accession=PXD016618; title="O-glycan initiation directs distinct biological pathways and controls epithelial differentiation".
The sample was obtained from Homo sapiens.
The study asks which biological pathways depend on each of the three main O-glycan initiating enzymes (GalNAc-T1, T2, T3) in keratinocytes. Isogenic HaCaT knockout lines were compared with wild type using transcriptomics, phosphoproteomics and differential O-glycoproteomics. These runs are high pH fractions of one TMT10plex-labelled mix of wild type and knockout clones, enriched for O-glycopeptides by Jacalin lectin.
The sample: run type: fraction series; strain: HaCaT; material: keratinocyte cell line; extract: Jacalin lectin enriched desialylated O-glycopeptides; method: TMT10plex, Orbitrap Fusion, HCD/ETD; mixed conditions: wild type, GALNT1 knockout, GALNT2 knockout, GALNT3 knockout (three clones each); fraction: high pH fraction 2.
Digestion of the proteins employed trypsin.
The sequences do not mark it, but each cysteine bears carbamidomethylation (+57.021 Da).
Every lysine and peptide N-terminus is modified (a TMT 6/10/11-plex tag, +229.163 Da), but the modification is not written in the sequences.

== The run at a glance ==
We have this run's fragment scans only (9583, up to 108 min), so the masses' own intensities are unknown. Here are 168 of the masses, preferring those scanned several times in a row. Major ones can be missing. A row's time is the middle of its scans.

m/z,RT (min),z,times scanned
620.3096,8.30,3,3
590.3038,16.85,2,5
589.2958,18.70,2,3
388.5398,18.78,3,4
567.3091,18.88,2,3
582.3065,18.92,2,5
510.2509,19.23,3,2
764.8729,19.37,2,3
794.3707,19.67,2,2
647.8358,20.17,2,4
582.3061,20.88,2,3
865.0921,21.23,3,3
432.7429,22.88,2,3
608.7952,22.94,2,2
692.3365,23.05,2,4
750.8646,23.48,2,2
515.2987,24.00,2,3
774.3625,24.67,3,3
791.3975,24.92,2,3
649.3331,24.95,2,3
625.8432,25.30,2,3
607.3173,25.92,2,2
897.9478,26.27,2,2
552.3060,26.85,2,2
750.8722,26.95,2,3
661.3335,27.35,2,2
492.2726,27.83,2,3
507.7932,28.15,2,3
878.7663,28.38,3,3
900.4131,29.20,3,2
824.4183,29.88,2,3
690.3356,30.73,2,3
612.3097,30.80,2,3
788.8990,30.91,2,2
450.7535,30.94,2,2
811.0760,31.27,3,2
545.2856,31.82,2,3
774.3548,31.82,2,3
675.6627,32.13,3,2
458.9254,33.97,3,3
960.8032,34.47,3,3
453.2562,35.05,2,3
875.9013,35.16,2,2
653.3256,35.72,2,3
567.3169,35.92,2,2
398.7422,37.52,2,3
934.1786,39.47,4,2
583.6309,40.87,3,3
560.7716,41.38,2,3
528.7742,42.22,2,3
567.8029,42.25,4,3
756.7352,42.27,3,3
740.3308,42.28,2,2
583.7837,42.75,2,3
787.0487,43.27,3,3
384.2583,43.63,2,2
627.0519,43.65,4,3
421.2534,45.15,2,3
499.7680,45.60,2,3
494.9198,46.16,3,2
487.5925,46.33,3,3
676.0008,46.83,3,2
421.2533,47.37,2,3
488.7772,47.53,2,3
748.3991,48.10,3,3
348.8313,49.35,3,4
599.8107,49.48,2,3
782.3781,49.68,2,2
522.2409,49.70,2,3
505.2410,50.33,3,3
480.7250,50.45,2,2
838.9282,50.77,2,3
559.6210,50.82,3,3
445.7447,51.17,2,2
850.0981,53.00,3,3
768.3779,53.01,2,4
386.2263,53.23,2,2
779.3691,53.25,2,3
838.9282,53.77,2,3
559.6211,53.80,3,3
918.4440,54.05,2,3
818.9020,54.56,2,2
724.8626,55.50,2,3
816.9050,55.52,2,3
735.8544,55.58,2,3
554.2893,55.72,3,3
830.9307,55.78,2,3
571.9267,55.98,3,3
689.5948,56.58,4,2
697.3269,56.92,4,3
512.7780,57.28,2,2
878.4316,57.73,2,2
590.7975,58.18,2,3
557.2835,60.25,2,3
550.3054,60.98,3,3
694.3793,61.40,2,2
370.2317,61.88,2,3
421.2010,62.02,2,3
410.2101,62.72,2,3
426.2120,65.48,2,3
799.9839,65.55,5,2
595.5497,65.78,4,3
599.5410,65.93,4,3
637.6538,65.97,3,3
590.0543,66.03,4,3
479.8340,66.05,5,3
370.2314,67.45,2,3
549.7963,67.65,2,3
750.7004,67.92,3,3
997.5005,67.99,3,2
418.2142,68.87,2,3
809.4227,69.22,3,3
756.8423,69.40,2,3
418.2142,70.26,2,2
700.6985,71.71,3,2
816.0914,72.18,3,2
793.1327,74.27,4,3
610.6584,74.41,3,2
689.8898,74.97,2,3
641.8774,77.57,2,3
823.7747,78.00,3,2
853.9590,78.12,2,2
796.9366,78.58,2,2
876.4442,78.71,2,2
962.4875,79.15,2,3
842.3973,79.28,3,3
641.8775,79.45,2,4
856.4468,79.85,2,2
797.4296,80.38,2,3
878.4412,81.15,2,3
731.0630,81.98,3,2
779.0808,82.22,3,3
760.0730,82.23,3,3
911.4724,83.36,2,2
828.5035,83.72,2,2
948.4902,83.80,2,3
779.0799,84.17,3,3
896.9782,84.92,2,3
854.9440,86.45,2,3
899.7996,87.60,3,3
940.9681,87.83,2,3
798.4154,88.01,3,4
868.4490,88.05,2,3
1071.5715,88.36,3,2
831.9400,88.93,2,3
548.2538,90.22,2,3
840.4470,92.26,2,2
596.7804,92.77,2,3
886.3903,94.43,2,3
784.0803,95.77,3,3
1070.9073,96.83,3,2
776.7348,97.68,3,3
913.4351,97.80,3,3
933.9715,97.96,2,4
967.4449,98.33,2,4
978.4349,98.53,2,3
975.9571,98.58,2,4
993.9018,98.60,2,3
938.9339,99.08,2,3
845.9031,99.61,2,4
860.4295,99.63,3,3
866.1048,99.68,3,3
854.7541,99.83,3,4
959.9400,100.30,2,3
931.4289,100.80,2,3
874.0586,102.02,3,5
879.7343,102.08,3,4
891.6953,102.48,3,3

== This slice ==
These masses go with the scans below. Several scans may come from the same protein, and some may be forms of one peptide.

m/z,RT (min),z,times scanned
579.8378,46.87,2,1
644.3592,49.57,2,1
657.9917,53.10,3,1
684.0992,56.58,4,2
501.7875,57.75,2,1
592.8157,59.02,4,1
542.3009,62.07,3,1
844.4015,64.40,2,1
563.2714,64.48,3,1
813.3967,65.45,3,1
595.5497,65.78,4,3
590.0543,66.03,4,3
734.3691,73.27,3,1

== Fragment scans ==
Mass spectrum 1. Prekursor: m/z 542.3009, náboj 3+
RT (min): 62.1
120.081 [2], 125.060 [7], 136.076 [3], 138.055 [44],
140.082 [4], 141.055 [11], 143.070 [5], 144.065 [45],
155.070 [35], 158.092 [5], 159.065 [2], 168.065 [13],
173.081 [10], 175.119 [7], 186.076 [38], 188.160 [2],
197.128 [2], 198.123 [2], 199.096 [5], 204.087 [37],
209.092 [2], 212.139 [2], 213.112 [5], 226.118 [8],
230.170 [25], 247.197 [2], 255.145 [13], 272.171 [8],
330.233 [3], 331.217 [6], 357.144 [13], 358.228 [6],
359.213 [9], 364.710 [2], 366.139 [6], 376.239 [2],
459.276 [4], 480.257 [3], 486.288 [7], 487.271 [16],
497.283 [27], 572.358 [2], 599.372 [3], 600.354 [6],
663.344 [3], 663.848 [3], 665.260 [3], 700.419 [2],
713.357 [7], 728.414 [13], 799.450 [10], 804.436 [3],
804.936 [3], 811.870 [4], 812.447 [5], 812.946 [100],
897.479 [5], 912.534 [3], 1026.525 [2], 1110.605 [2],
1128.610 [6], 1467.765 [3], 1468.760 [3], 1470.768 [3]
Best match: QQ(+0.98)LQALSEPQPR (45%); or QQLQ(+0.98)ALSEPQPR (40%); or Q(+0.98)QLQALSEPQPR (15%)
Localization is not certain.
Annotation under the best match: 175.119 (y1 +R), 272.171 (y2 +P), 497.283 (y4 +PQ), 713.357 (y6 +SE), 897.479 (y8 +AL), 358.228 (b1 +Q), 487.271 (b2 +Q(+0.98)), 600.354 (b3 +L), 728.414 (b4 +Q), 799.450 (b5 +A), 912.534 (b6 +L), 1128.610 (b8 +SE), 158.092 (y1-17), 255.145 (y2-17), 480.257 (y4-17), 1110.605 (b8-18), 330.233 (a1), 459.276 (a2), 572.358 (a3), 700.419 (a4), 812.946 (p^2), 230.170 (cleaved tag)

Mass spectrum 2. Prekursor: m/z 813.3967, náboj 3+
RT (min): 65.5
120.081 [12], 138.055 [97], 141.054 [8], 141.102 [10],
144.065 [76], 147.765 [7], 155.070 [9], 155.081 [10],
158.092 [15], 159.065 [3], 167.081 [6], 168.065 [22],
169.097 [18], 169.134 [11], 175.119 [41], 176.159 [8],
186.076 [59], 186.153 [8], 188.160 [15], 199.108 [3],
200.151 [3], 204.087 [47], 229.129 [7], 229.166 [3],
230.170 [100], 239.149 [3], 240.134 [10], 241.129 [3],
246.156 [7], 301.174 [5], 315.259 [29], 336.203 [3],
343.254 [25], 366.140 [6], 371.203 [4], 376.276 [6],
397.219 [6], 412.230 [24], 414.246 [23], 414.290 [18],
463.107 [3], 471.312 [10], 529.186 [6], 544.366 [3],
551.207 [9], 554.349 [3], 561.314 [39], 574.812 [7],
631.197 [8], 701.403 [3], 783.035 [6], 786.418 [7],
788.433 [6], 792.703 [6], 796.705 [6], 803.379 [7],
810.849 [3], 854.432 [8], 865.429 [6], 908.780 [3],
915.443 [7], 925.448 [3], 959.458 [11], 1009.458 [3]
Best match: LAGTES(+79.97)PVREEPGEDFPAAR at M+1 (75%); or LAGT(+79.97)ESPVREEPGEDFPAAR at M+1 (5%)
Localization is not certain.
Annotation under the best match: 175.119 (y1 +R), 246.156 (y2 +A), 414.246 (y4 +PA), 561.314 (y5 +F), 959.458 (y9), 343.254 (b1 +L), 414.290 (b2 +A), 471.312 (b3 +G), 701.403 (b5 +TE), 158.092 (y1-17), 229.129 (y2-17), 397.219 (y4-17), 554.349 (b4-18), 315.259 (a1), 240.134 (int PAA), 120.081 (imm. F), 230.170 (cleaved tag)

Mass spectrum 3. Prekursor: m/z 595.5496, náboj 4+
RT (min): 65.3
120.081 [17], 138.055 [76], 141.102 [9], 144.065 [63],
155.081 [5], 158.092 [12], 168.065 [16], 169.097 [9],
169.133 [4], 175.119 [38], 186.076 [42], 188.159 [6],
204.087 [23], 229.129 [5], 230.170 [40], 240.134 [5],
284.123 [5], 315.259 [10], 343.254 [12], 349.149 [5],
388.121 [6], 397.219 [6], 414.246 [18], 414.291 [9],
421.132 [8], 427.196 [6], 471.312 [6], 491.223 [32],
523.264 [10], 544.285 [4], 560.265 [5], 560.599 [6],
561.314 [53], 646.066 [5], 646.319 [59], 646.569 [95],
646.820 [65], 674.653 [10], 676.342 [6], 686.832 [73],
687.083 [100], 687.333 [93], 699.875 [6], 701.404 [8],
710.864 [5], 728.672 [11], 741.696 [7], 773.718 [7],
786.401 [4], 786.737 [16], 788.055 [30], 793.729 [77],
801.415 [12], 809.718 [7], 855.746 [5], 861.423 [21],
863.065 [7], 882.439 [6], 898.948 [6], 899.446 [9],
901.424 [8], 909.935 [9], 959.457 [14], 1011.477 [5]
Best match: LAGTESPVREEPGEDFPAAR and a sodium ion in place of a proton (+21.982 Da), position not fixed by the fragments (40%)
Annotation: 175.119 (y1 +R), 414.246 (y4 +PAA), 561.314 (y5 +F), 676.342 (y6 +D), 491.223 (y9^2 +PGE(+21.98)), 560.265 (y15^3), 343.254 (b1 +L), 414.291 (b2 +A), 471.312 (b3 +G), 701.404 (b5 +TE), 699.875 (b11^2), 909.935 (b15^2), 158.092 (y1-17), 229.129 (y2-17), 397.219 (y4-17), 544.285 (y5-17), 901.424 (b15-17^2), 315.259 (a1), 793.729 (p^3), 120.081 (imm. F), 230.170 (cleaved tag), 560.599 (y15^3 M+1)

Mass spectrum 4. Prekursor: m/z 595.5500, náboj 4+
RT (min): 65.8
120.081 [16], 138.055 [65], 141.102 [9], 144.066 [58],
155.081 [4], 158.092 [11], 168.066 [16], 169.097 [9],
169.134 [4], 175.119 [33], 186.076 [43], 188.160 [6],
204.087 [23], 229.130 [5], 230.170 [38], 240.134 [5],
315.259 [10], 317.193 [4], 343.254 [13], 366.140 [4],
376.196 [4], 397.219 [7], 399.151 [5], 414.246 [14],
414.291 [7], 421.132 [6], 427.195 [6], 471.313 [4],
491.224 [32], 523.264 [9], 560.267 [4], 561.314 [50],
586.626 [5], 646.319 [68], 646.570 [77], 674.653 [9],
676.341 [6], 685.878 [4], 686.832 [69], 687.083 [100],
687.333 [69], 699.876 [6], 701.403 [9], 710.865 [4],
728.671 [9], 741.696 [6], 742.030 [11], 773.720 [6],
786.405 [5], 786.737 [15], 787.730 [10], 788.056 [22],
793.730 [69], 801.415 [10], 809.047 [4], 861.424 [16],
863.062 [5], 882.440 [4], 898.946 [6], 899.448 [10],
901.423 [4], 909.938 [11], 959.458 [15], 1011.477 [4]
Best match: LAGTESPVREEPGEDFPAAR with a sodium ion in place of a proton (+21.982 Da); the site is not settled (90%)
Annotation: 175.119 (y1 +R), 317.193 (y3 +AA), 414.246 (y4 +P), 561.314 (y5 +F), 676.341 (y6 +D), 491.224 (y9^2 +PGE(+21.98)), 560.267 (y15^3), 343.254 (b1 +L), 414.291 (b2 +A), 471.313 (b3 +G), 701.403 (b5 +TE), 699.876 (b11^2), 909.938 (b15^2), 158.092 (y1-17), 229.130 (y2-17), 397.219 (y4-17), 901.423 (b15-17^2), 315.259 (a1), 793.730 (p^3), 240.134 (int PAA), 421.132 (int PGE(+21.98)D), 120.081 (imm. F), 230.170 (cleaved tag)

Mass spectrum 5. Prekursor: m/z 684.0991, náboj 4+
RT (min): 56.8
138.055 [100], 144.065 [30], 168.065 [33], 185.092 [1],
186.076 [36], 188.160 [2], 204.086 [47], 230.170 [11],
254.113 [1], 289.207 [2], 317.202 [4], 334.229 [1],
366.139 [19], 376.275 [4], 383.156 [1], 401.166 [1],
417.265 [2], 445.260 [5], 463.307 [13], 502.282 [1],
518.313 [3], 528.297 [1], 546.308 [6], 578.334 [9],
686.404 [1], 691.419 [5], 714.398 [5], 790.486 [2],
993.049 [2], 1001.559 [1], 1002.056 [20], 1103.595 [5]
Best match: SQTPAPSSEVVLDSK with O-linked sugar of composition HexNAc2Hex2 (+730.264 Da); the site is not settled (90%)
Annotation: 376.275 (y1 +K), 463.307 (y2 +S), 578.334 (y3 +D), 691.419 (y4 +L), 790.486 (y5 +V), 317.202 (b1 +S), 445.260 (b2 +Q), 546.308 (b3 +T), 714.398 (b5 +PA), 528.297 (b3-18), 289.207 (a1), 417.265 (a2), 518.313 (a3), 686.404 (a5), 138.055 (oxonium HexNAc fragment), 144.065 (oxonium HexNAc fragment), 168.065 (oxonium HexNAc-2H2O), 186.076 (oxonium HexNAc-H2O), 204.086 (oxonium HexNAc), 366.139 (oxonium HexHexNAc), 1002.056 (Y0^2), 1103.595 (Y1^2), 185.092 (int PS), 401.166 (int PSSE), 230.170 (cleaved tag)

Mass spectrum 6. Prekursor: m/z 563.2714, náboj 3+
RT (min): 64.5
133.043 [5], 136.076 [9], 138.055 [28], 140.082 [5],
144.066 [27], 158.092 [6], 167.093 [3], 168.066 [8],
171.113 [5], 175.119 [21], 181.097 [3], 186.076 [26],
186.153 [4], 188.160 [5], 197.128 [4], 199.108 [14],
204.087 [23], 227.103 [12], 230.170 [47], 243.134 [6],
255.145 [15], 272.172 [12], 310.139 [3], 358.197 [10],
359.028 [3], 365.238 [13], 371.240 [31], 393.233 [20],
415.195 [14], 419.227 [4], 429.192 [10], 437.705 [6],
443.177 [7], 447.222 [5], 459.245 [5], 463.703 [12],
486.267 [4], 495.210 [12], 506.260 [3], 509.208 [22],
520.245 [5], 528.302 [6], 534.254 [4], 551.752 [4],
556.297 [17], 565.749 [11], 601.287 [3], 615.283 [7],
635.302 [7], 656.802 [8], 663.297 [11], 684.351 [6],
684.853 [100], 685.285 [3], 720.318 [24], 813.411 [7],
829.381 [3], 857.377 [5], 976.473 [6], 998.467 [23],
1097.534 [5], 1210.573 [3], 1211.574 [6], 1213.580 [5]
Best match: GCSEGHCLVTPEI (99%)
Annotation: 358.197 (y3 +PEI), 459.245 (y4 +T), 447.222 (b2 +GC), 534.254 (b3 +S), 663.297 (b4 +E), 720.318 (b5 +G), 857.377 (b6 +H), 429.192 (b6^2), 509.208 (b7^2 +C), 565.749 (b8^2 +L), 615.283 (b9^2 +V), 243.134 (y2-18), 813.411 (y7-18), 656.802 (b10-18^2), 419.227 (a2), 506.260 (a3), 635.302 (a4), 829.381 (a6), 133.043 (imm. C(cam)), 230.170 (cleaved tag)

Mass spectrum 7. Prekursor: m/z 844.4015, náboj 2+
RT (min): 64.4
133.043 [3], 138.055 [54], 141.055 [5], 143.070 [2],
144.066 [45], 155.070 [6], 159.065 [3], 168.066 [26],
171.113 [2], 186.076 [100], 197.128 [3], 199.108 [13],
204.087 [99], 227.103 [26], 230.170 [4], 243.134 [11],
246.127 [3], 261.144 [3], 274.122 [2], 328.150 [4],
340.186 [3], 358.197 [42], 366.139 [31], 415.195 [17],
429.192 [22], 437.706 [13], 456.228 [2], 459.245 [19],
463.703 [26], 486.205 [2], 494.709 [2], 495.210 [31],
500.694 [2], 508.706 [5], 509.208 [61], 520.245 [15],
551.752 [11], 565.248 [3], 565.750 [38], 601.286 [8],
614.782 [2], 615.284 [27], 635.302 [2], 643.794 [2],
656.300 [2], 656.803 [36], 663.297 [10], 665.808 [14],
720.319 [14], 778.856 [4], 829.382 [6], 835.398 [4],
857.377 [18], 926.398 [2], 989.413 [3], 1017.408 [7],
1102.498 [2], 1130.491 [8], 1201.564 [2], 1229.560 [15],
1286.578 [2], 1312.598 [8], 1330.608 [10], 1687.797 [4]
Same neutral mass as scan 6, in a different charge state and at about the same time. The peaks in common include that scan's b5, b6, b6^2, b7^2, b8^2, b9^2, y3 and y4.
Best match: GCSEGHCLVTPEI (99%)
Annotation: 261.144 (y2 +EI), 358.197 (y3 +P), 459.245 (y4 +T), 663.297 (b4), 720.319 (b5 +G), 857.377 (b6 +H), 429.192 (b6^2), 1017.408 (b7 +C), 509.208 (b7^2), 1130.491 (b8 +L), 565.750 (b8^2), 1229.560 (b9 +V), 615.284 (b9^2), 1330.608 (b10 +T), 665.808 (b10^2), 778.856 (b12^2 +PE), 243.134 (y2-18), 340.186 (y3-18), 1312.598 (b10-18), 656.803 (b10-18^2), 635.302 (a4), 829.382 (a6), 989.413 (a7), 1102.498 (a8), 1201.564 (a9), 835.398 (p-18^2), 1687.797 (p), 328.150 (int TPE), 133.043 (imm. C(cam)), 230.170 (cleaved tag)

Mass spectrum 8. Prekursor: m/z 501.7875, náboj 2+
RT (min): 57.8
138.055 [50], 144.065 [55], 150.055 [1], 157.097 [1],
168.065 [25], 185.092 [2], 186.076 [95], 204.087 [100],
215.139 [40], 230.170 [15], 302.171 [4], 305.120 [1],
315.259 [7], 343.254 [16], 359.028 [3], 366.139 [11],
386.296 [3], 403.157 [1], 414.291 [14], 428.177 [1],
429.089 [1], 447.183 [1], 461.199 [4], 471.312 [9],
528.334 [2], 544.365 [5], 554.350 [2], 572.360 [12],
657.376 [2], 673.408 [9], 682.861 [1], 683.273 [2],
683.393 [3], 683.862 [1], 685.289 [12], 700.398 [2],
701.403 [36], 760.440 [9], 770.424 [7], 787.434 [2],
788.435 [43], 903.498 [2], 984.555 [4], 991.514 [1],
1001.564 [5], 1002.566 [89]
Relative to scan 4, the neutral mass is about 1376.61 Da lighter. Recurring here: scan 4's b1, b2, b3 and b5.
Best match: LAGTESPV (99%)
Annotation: 215.139 (y2 +PV), 302.171 (y3 +S), 343.254 (b1 +L), 414.291 (b2 +A), 471.312 (b3 +G), 572.360 (b4 +T), 701.403 (b5 +E), 788.435 (b6 +S), 554.350 (b4-18), 683.393 (b5-18), 770.424 (b6-18), 315.259 (a1), 386.296 (a2), 544.365 (a4), 673.408 (a5), 760.440 (a6), 1002.566 (p), 230.170 (cleaved tag)

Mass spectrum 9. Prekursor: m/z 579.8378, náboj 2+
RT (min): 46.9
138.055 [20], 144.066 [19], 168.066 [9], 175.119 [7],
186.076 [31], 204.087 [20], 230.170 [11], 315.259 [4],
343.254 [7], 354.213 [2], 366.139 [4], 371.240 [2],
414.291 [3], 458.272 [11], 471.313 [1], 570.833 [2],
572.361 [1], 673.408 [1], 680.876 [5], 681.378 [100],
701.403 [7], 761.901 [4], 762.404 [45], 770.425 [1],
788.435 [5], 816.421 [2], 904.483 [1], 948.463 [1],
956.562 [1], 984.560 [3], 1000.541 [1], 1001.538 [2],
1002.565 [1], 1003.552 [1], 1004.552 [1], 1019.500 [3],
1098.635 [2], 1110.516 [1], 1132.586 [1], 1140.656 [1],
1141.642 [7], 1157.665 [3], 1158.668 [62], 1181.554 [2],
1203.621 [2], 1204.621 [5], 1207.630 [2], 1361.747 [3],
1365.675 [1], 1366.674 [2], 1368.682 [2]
Relative to scan 8, this peptide measures about 156.10 Da heavier. Recurring here: scan 8's b1, b2, b3, b4, b5 and b6. Moved by the same mass: that scan's y2 to 371.240 (y3 here), y3 to 458.272 (y4 here).
Best match: LAGTESPVR (90%)
Annotation: 175.119 (y1 +R), 371.240 (y3 +PV), 458.272 (y4 +S), 816.421 (y8), 343.254 (b1 +L), 414.291 (b2 +A), 471.313 (b3 +G), 572.361 (b4 +T), 701.403 (b5 +E), 788.435 (b6 +S), 984.560 (b8 +PV), 354.213 (y3-17), 770.425 (b6-18), 315.259 (a1), 673.408 (a5), 956.562 (a8), 570.833 (p-18^2), 1158.668 (p), 230.170 (cleaved tag)

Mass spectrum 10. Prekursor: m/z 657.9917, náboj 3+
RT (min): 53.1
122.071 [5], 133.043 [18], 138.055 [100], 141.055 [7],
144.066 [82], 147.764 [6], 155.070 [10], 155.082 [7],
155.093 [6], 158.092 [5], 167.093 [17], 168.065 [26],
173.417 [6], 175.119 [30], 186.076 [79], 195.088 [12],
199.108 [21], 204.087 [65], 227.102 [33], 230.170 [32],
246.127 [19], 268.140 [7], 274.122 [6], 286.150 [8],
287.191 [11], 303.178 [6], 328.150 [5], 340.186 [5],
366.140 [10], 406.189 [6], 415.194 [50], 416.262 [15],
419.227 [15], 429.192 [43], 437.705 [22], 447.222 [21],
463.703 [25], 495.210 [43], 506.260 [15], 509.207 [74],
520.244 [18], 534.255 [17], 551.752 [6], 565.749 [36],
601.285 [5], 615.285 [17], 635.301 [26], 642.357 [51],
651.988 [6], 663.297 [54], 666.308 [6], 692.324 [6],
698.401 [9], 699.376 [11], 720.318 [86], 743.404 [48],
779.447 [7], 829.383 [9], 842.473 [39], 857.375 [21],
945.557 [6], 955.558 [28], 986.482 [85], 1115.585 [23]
Relative to scan 6, the neutral mass is about 284.16 Da heavier. The peaks in common include scan 6's b3, b4, b5, b6, b6^2, b7^2, b8^2 and b9^2. Shifted by that mass: scan 6's y3 to 642.357 (y5 here), y4 to 743.404 (y6 here).
Best match: GCSEGHCLVTPEIQR (99%)
Annotation: 175.119 (y1 +R), 303.178 (y2 +Q), 416.262 (y3 +I), 642.357 (y5 +PE), 743.404 (y6 +T), 842.473 (y7 +V), 955.558 (y8 +L), 1115.585 (y9 +C), 287.191 (b1 +G), 447.222 (b2 +C), 534.255 (b3 +S), 663.297 (b4 +E), 720.318 (b5 +G), 857.375 (b6 +H), 429.192 (b6^2), 509.207 (b7^2 +C), 565.749 (b8^2 +L), 615.285 (b9^2 +V), 158.092 (y1-17), 286.150 (y2-17), 419.227 (a2), 506.260 (a3), 635.301 (a4), 692.324 (a5), 829.383 (a6), 651.988 (p-18^3), 986.482 (p^2), 167.093 (int GH-28), 195.088 (int GH), 199.108 (int TP), 227.102 (int PE), 246.127 (int CL-28), 274.122 (int CL), 328.150 (int TPE), 340.186 (int PEI), 133.043 (imm. C(cam)), 230.170 (cleaved tag)

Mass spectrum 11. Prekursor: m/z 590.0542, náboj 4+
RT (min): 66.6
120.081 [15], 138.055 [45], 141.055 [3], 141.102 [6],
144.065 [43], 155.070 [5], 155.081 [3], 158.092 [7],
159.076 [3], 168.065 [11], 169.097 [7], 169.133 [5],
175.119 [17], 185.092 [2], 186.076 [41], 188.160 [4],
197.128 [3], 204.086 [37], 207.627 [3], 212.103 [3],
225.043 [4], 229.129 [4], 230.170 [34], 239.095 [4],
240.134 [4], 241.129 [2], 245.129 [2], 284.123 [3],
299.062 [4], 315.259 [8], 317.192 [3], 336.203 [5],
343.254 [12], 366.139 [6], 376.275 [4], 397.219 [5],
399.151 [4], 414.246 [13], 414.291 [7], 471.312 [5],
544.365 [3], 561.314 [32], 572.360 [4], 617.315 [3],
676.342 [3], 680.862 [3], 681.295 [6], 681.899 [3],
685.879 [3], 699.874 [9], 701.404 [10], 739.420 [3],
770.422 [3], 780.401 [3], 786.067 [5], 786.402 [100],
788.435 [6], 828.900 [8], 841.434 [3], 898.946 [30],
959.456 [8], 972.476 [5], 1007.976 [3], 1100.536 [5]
Compared with scan 4, the neutral mass is about 21.98 Da lighter. Shared peaks include scan 4's b3, b5, b11^2, y1, y3, y4, y5 and y6. Moved by the same mass, divided by the ion's charge: that scan's b15^2 to 898.946.
Best match: LAGTESPVREEPGEDFPAAR (99%)
Annotation: 175.119 (y1 +R), 317.192 (y3 +AA), 414.246 (y4 +P), 207.627 (y4^2), 561.314 (y5 +F), 676.342 (y6 +D), 959.456 (y9 +PGE), 828.900 (y15^2), 1007.976 (y19^2), 343.254 (b1 +L), 414.291 (b2 +A), 471.312 (b3 +G), 572.360 (b4 +T), 701.404 (b5 +E), 788.435 (b6 +S), 699.874 (b11^2), 841.434 (b14^2 +PGE), 898.946 (b15^2 +D), 972.476 (b16^2 +F), 158.092 (y1-17), 229.129 (y2-17), 397.219 (y4-17), 770.422 (b6-18), 315.259 (a1), 544.365 (a4), 786.402 (p^3), 240.134 (int PAA), 284.123 (int EPG), 399.151 (int PGED), 120.081 (imm. F), 230.170 (cleaved tag)

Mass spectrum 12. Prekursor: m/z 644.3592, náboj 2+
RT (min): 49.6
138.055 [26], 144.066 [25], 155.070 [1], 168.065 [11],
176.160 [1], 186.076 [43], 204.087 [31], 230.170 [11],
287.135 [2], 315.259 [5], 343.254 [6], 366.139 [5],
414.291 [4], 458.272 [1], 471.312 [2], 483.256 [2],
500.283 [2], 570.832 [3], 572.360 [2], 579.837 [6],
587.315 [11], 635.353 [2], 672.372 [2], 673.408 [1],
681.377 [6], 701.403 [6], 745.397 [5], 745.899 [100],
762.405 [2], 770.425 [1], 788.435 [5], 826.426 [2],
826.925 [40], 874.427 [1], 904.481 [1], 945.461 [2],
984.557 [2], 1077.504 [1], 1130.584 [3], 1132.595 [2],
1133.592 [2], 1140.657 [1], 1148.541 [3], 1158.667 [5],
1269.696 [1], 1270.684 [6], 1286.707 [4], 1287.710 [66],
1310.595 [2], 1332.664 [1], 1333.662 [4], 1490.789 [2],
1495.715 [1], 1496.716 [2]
Against scan 9, this peptide measures about 129.04 Da heavier. Shared peaks include that scan's b1, b2, b3, b4, b5, b6 and b8. Moved by the same mass: scan 9's y3 to 500.283 (y4 here), y4 to 587.315 (y5 here), y8 to 945.461 (y9 here).
Best match: LAGTESPVRE (90%)
Annotation: 500.283 (y4), 587.315 (y5 +S), 874.427 (y8 +GTE), 945.461 (y9 +A), 343.254 (b1 +L), 414.291 (b2 +A), 471.312 (b3 +G), 572.360 (b4 +T), 701.403 (b5 +E), 788.435 (b6 +S), 984.557 (b8 +PV), 1140.657 (b9 +R), 570.832 (b9^2), 287.135 (y2-17), 483.256 (y4-17), 770.425 (b6-18), 315.259 (a1), 673.408 (a5), 635.353 (p-18^2), 1287.710 (p), 230.170 (cleaved tag)

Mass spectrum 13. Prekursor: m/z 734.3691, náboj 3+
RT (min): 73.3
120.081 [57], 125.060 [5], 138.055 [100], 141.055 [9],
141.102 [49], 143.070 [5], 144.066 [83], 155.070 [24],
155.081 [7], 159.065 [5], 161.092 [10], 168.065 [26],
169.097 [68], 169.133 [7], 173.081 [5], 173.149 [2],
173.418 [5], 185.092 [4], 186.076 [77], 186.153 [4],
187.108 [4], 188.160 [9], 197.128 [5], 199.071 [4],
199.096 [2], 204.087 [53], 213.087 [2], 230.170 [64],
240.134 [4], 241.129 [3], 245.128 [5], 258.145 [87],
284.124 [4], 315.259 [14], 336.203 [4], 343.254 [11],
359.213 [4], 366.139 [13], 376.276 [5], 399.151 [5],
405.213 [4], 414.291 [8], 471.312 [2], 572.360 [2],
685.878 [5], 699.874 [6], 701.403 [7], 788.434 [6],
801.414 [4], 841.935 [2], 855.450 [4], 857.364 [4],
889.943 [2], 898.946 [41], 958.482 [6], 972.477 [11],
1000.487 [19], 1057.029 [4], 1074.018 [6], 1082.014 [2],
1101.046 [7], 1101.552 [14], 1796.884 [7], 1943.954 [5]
Against scan 11, this peptide measures about 156.10 Da lighter. Recurring here: that scan's b2, b3, b4, b5, b6, b11^2, b15^2 and b16^2. Moved by the same mass: that scan's y3 to 161.092 (y2 here), y4 to 258.145 (y3 here), y5 to 405.213 (y4 here).
Best match: LAGTESPVREEPGEDFPAA (99%)
Annotation: 161.092 (y2 +AA), 258.145 (y3 +P), 405.213 (y4 +F), 343.254 (b1 +L), 414.291 (b2 +A), 471.312 (b3 +G), 572.360 (b4 +T), 701.403 (b5 +E), 788.434 (b6 +S), 699.874 (b11^2), 1796.884 (b15), 898.946 (b15^2), 1943.954 (b16 +F), 972.477 (b16^2), 240.134 (y3-18), 889.943 (b15-18^2), 315.259 (a1), 1101.046 (p^2), 284.124 (int EPG), 399.151 (int PGED), 120.081 (imm. F), 230.170 (cleaved tag), 1101.552 (p^2 M+1)

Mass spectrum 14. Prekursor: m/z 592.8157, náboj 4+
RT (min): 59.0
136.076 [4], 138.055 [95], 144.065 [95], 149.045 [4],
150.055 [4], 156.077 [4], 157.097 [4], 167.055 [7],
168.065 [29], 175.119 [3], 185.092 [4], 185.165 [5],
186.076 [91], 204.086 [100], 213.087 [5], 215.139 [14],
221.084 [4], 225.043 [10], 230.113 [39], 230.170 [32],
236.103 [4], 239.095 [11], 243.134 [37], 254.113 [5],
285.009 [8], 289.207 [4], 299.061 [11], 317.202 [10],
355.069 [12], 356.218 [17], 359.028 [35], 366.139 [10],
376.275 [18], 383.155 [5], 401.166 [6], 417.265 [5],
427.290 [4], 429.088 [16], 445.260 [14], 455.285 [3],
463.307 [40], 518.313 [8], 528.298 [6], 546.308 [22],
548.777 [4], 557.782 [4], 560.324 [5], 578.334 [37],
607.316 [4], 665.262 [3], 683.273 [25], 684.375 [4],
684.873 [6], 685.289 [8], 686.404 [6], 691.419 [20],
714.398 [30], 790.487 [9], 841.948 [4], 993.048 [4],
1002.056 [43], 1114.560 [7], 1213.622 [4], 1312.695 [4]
Best match: SQTPAPSSEVVLDSK and O-linked sugar of composition HexNAc1Hex1 (+365.132 Da), position not fixed by the fragments (90%)
Annotation: 376.275 (y1 +K), 463.307 (y2 +S), 578.334 (y3 +D), 691.419 (y4 +L), 790.487 (y5 +V), 317.202 (b1 +S), 445.260 (b2 +Q), 546.308 (b3 +T), 714.398 (b5 +PA), 1114.560 (b9), 1213.622 (b10 +V), 1312.695 (b11 +V), 560.324 (y3-18), 528.298 (b3-18), 289.207 (a1), 417.265 (a2), 518.313 (a3), 686.404 (a5), 138.055 (oxonium HexNAc fragment), 144.065 (oxonium HexNAc fragment), 168.065 (oxonium HexNAc-2H2O), 186.076 (oxonium HexNAc-H2O), 204.086 (oxonium HexNAc), 366.139 (oxonium HexHexNAc), 1002.056 (Y0^2), 157.097 (int PS-28), 185.092 (int PS), 230.113 (int QT), 401.166 (int PSSE), 230.170 (cleaved tag)

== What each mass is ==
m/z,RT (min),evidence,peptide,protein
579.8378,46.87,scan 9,LAGTESPVR,TFRC
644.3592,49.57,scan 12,LAGTESPVRE,TFRC
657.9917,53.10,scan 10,GCSEGHCLVTPEIQR,FAT2
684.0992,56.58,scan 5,SQTPAPSSEVVLDSK with O-linked sugar of composition HexNAc2Hex2 (+730.264 Da); the site is not settled,GOLM1
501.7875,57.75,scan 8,LAGTESPV,TFRC
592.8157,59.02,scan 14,"SQTPAPSSEVVLDSK, carrying O-linked sugar of composition HexNAc1Hex1 (+365.132 Da) at an undetermined site",GOLM1
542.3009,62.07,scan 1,QQ(+0.98)LQALSEPQPR (site uncertain),GOLM1
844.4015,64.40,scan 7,GCSEGHCLVTPEI,FAT2
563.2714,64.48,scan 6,GCSEGHCLVTPEI,FAT2
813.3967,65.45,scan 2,LAGTES(+79.97)PVREEPGEDFPAAR at M+1 (uncertain),"TFRC, if the peptide is right"
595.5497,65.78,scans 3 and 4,"LAGTESPVREEPGEDFPAAR, carrying a sodium ion in place of a proton (+21.982 Da) at an undetermined site",TFRC
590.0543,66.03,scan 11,LAGTESPVREEPGEDFPAAR,TFRC
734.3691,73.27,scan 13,LAGTESPVREEPGEDFPAA,TFRC

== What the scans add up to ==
- Scans 1, 5 and 14: 2 peptides of Golgi membrane protein 1 (GOLM1, Q8NBJ4). These scans cover residues 198-209 and 233-247 of its 401 residues.
- Scans 4, 8, 9, 11, 12 and 13: 5 peptides of Transferrin receptor protein 1 (TFRC, P02786). These scans cover residues 101-120 of its 760 residues. Scans 2 and 3 may belong here too.
- Scans 6, 7 and 10: 2 peptides of Protocadherin Fat 2 (FAT2, Q9NYQ8). These scans cover residues 4027-4041 of its 4349 residues.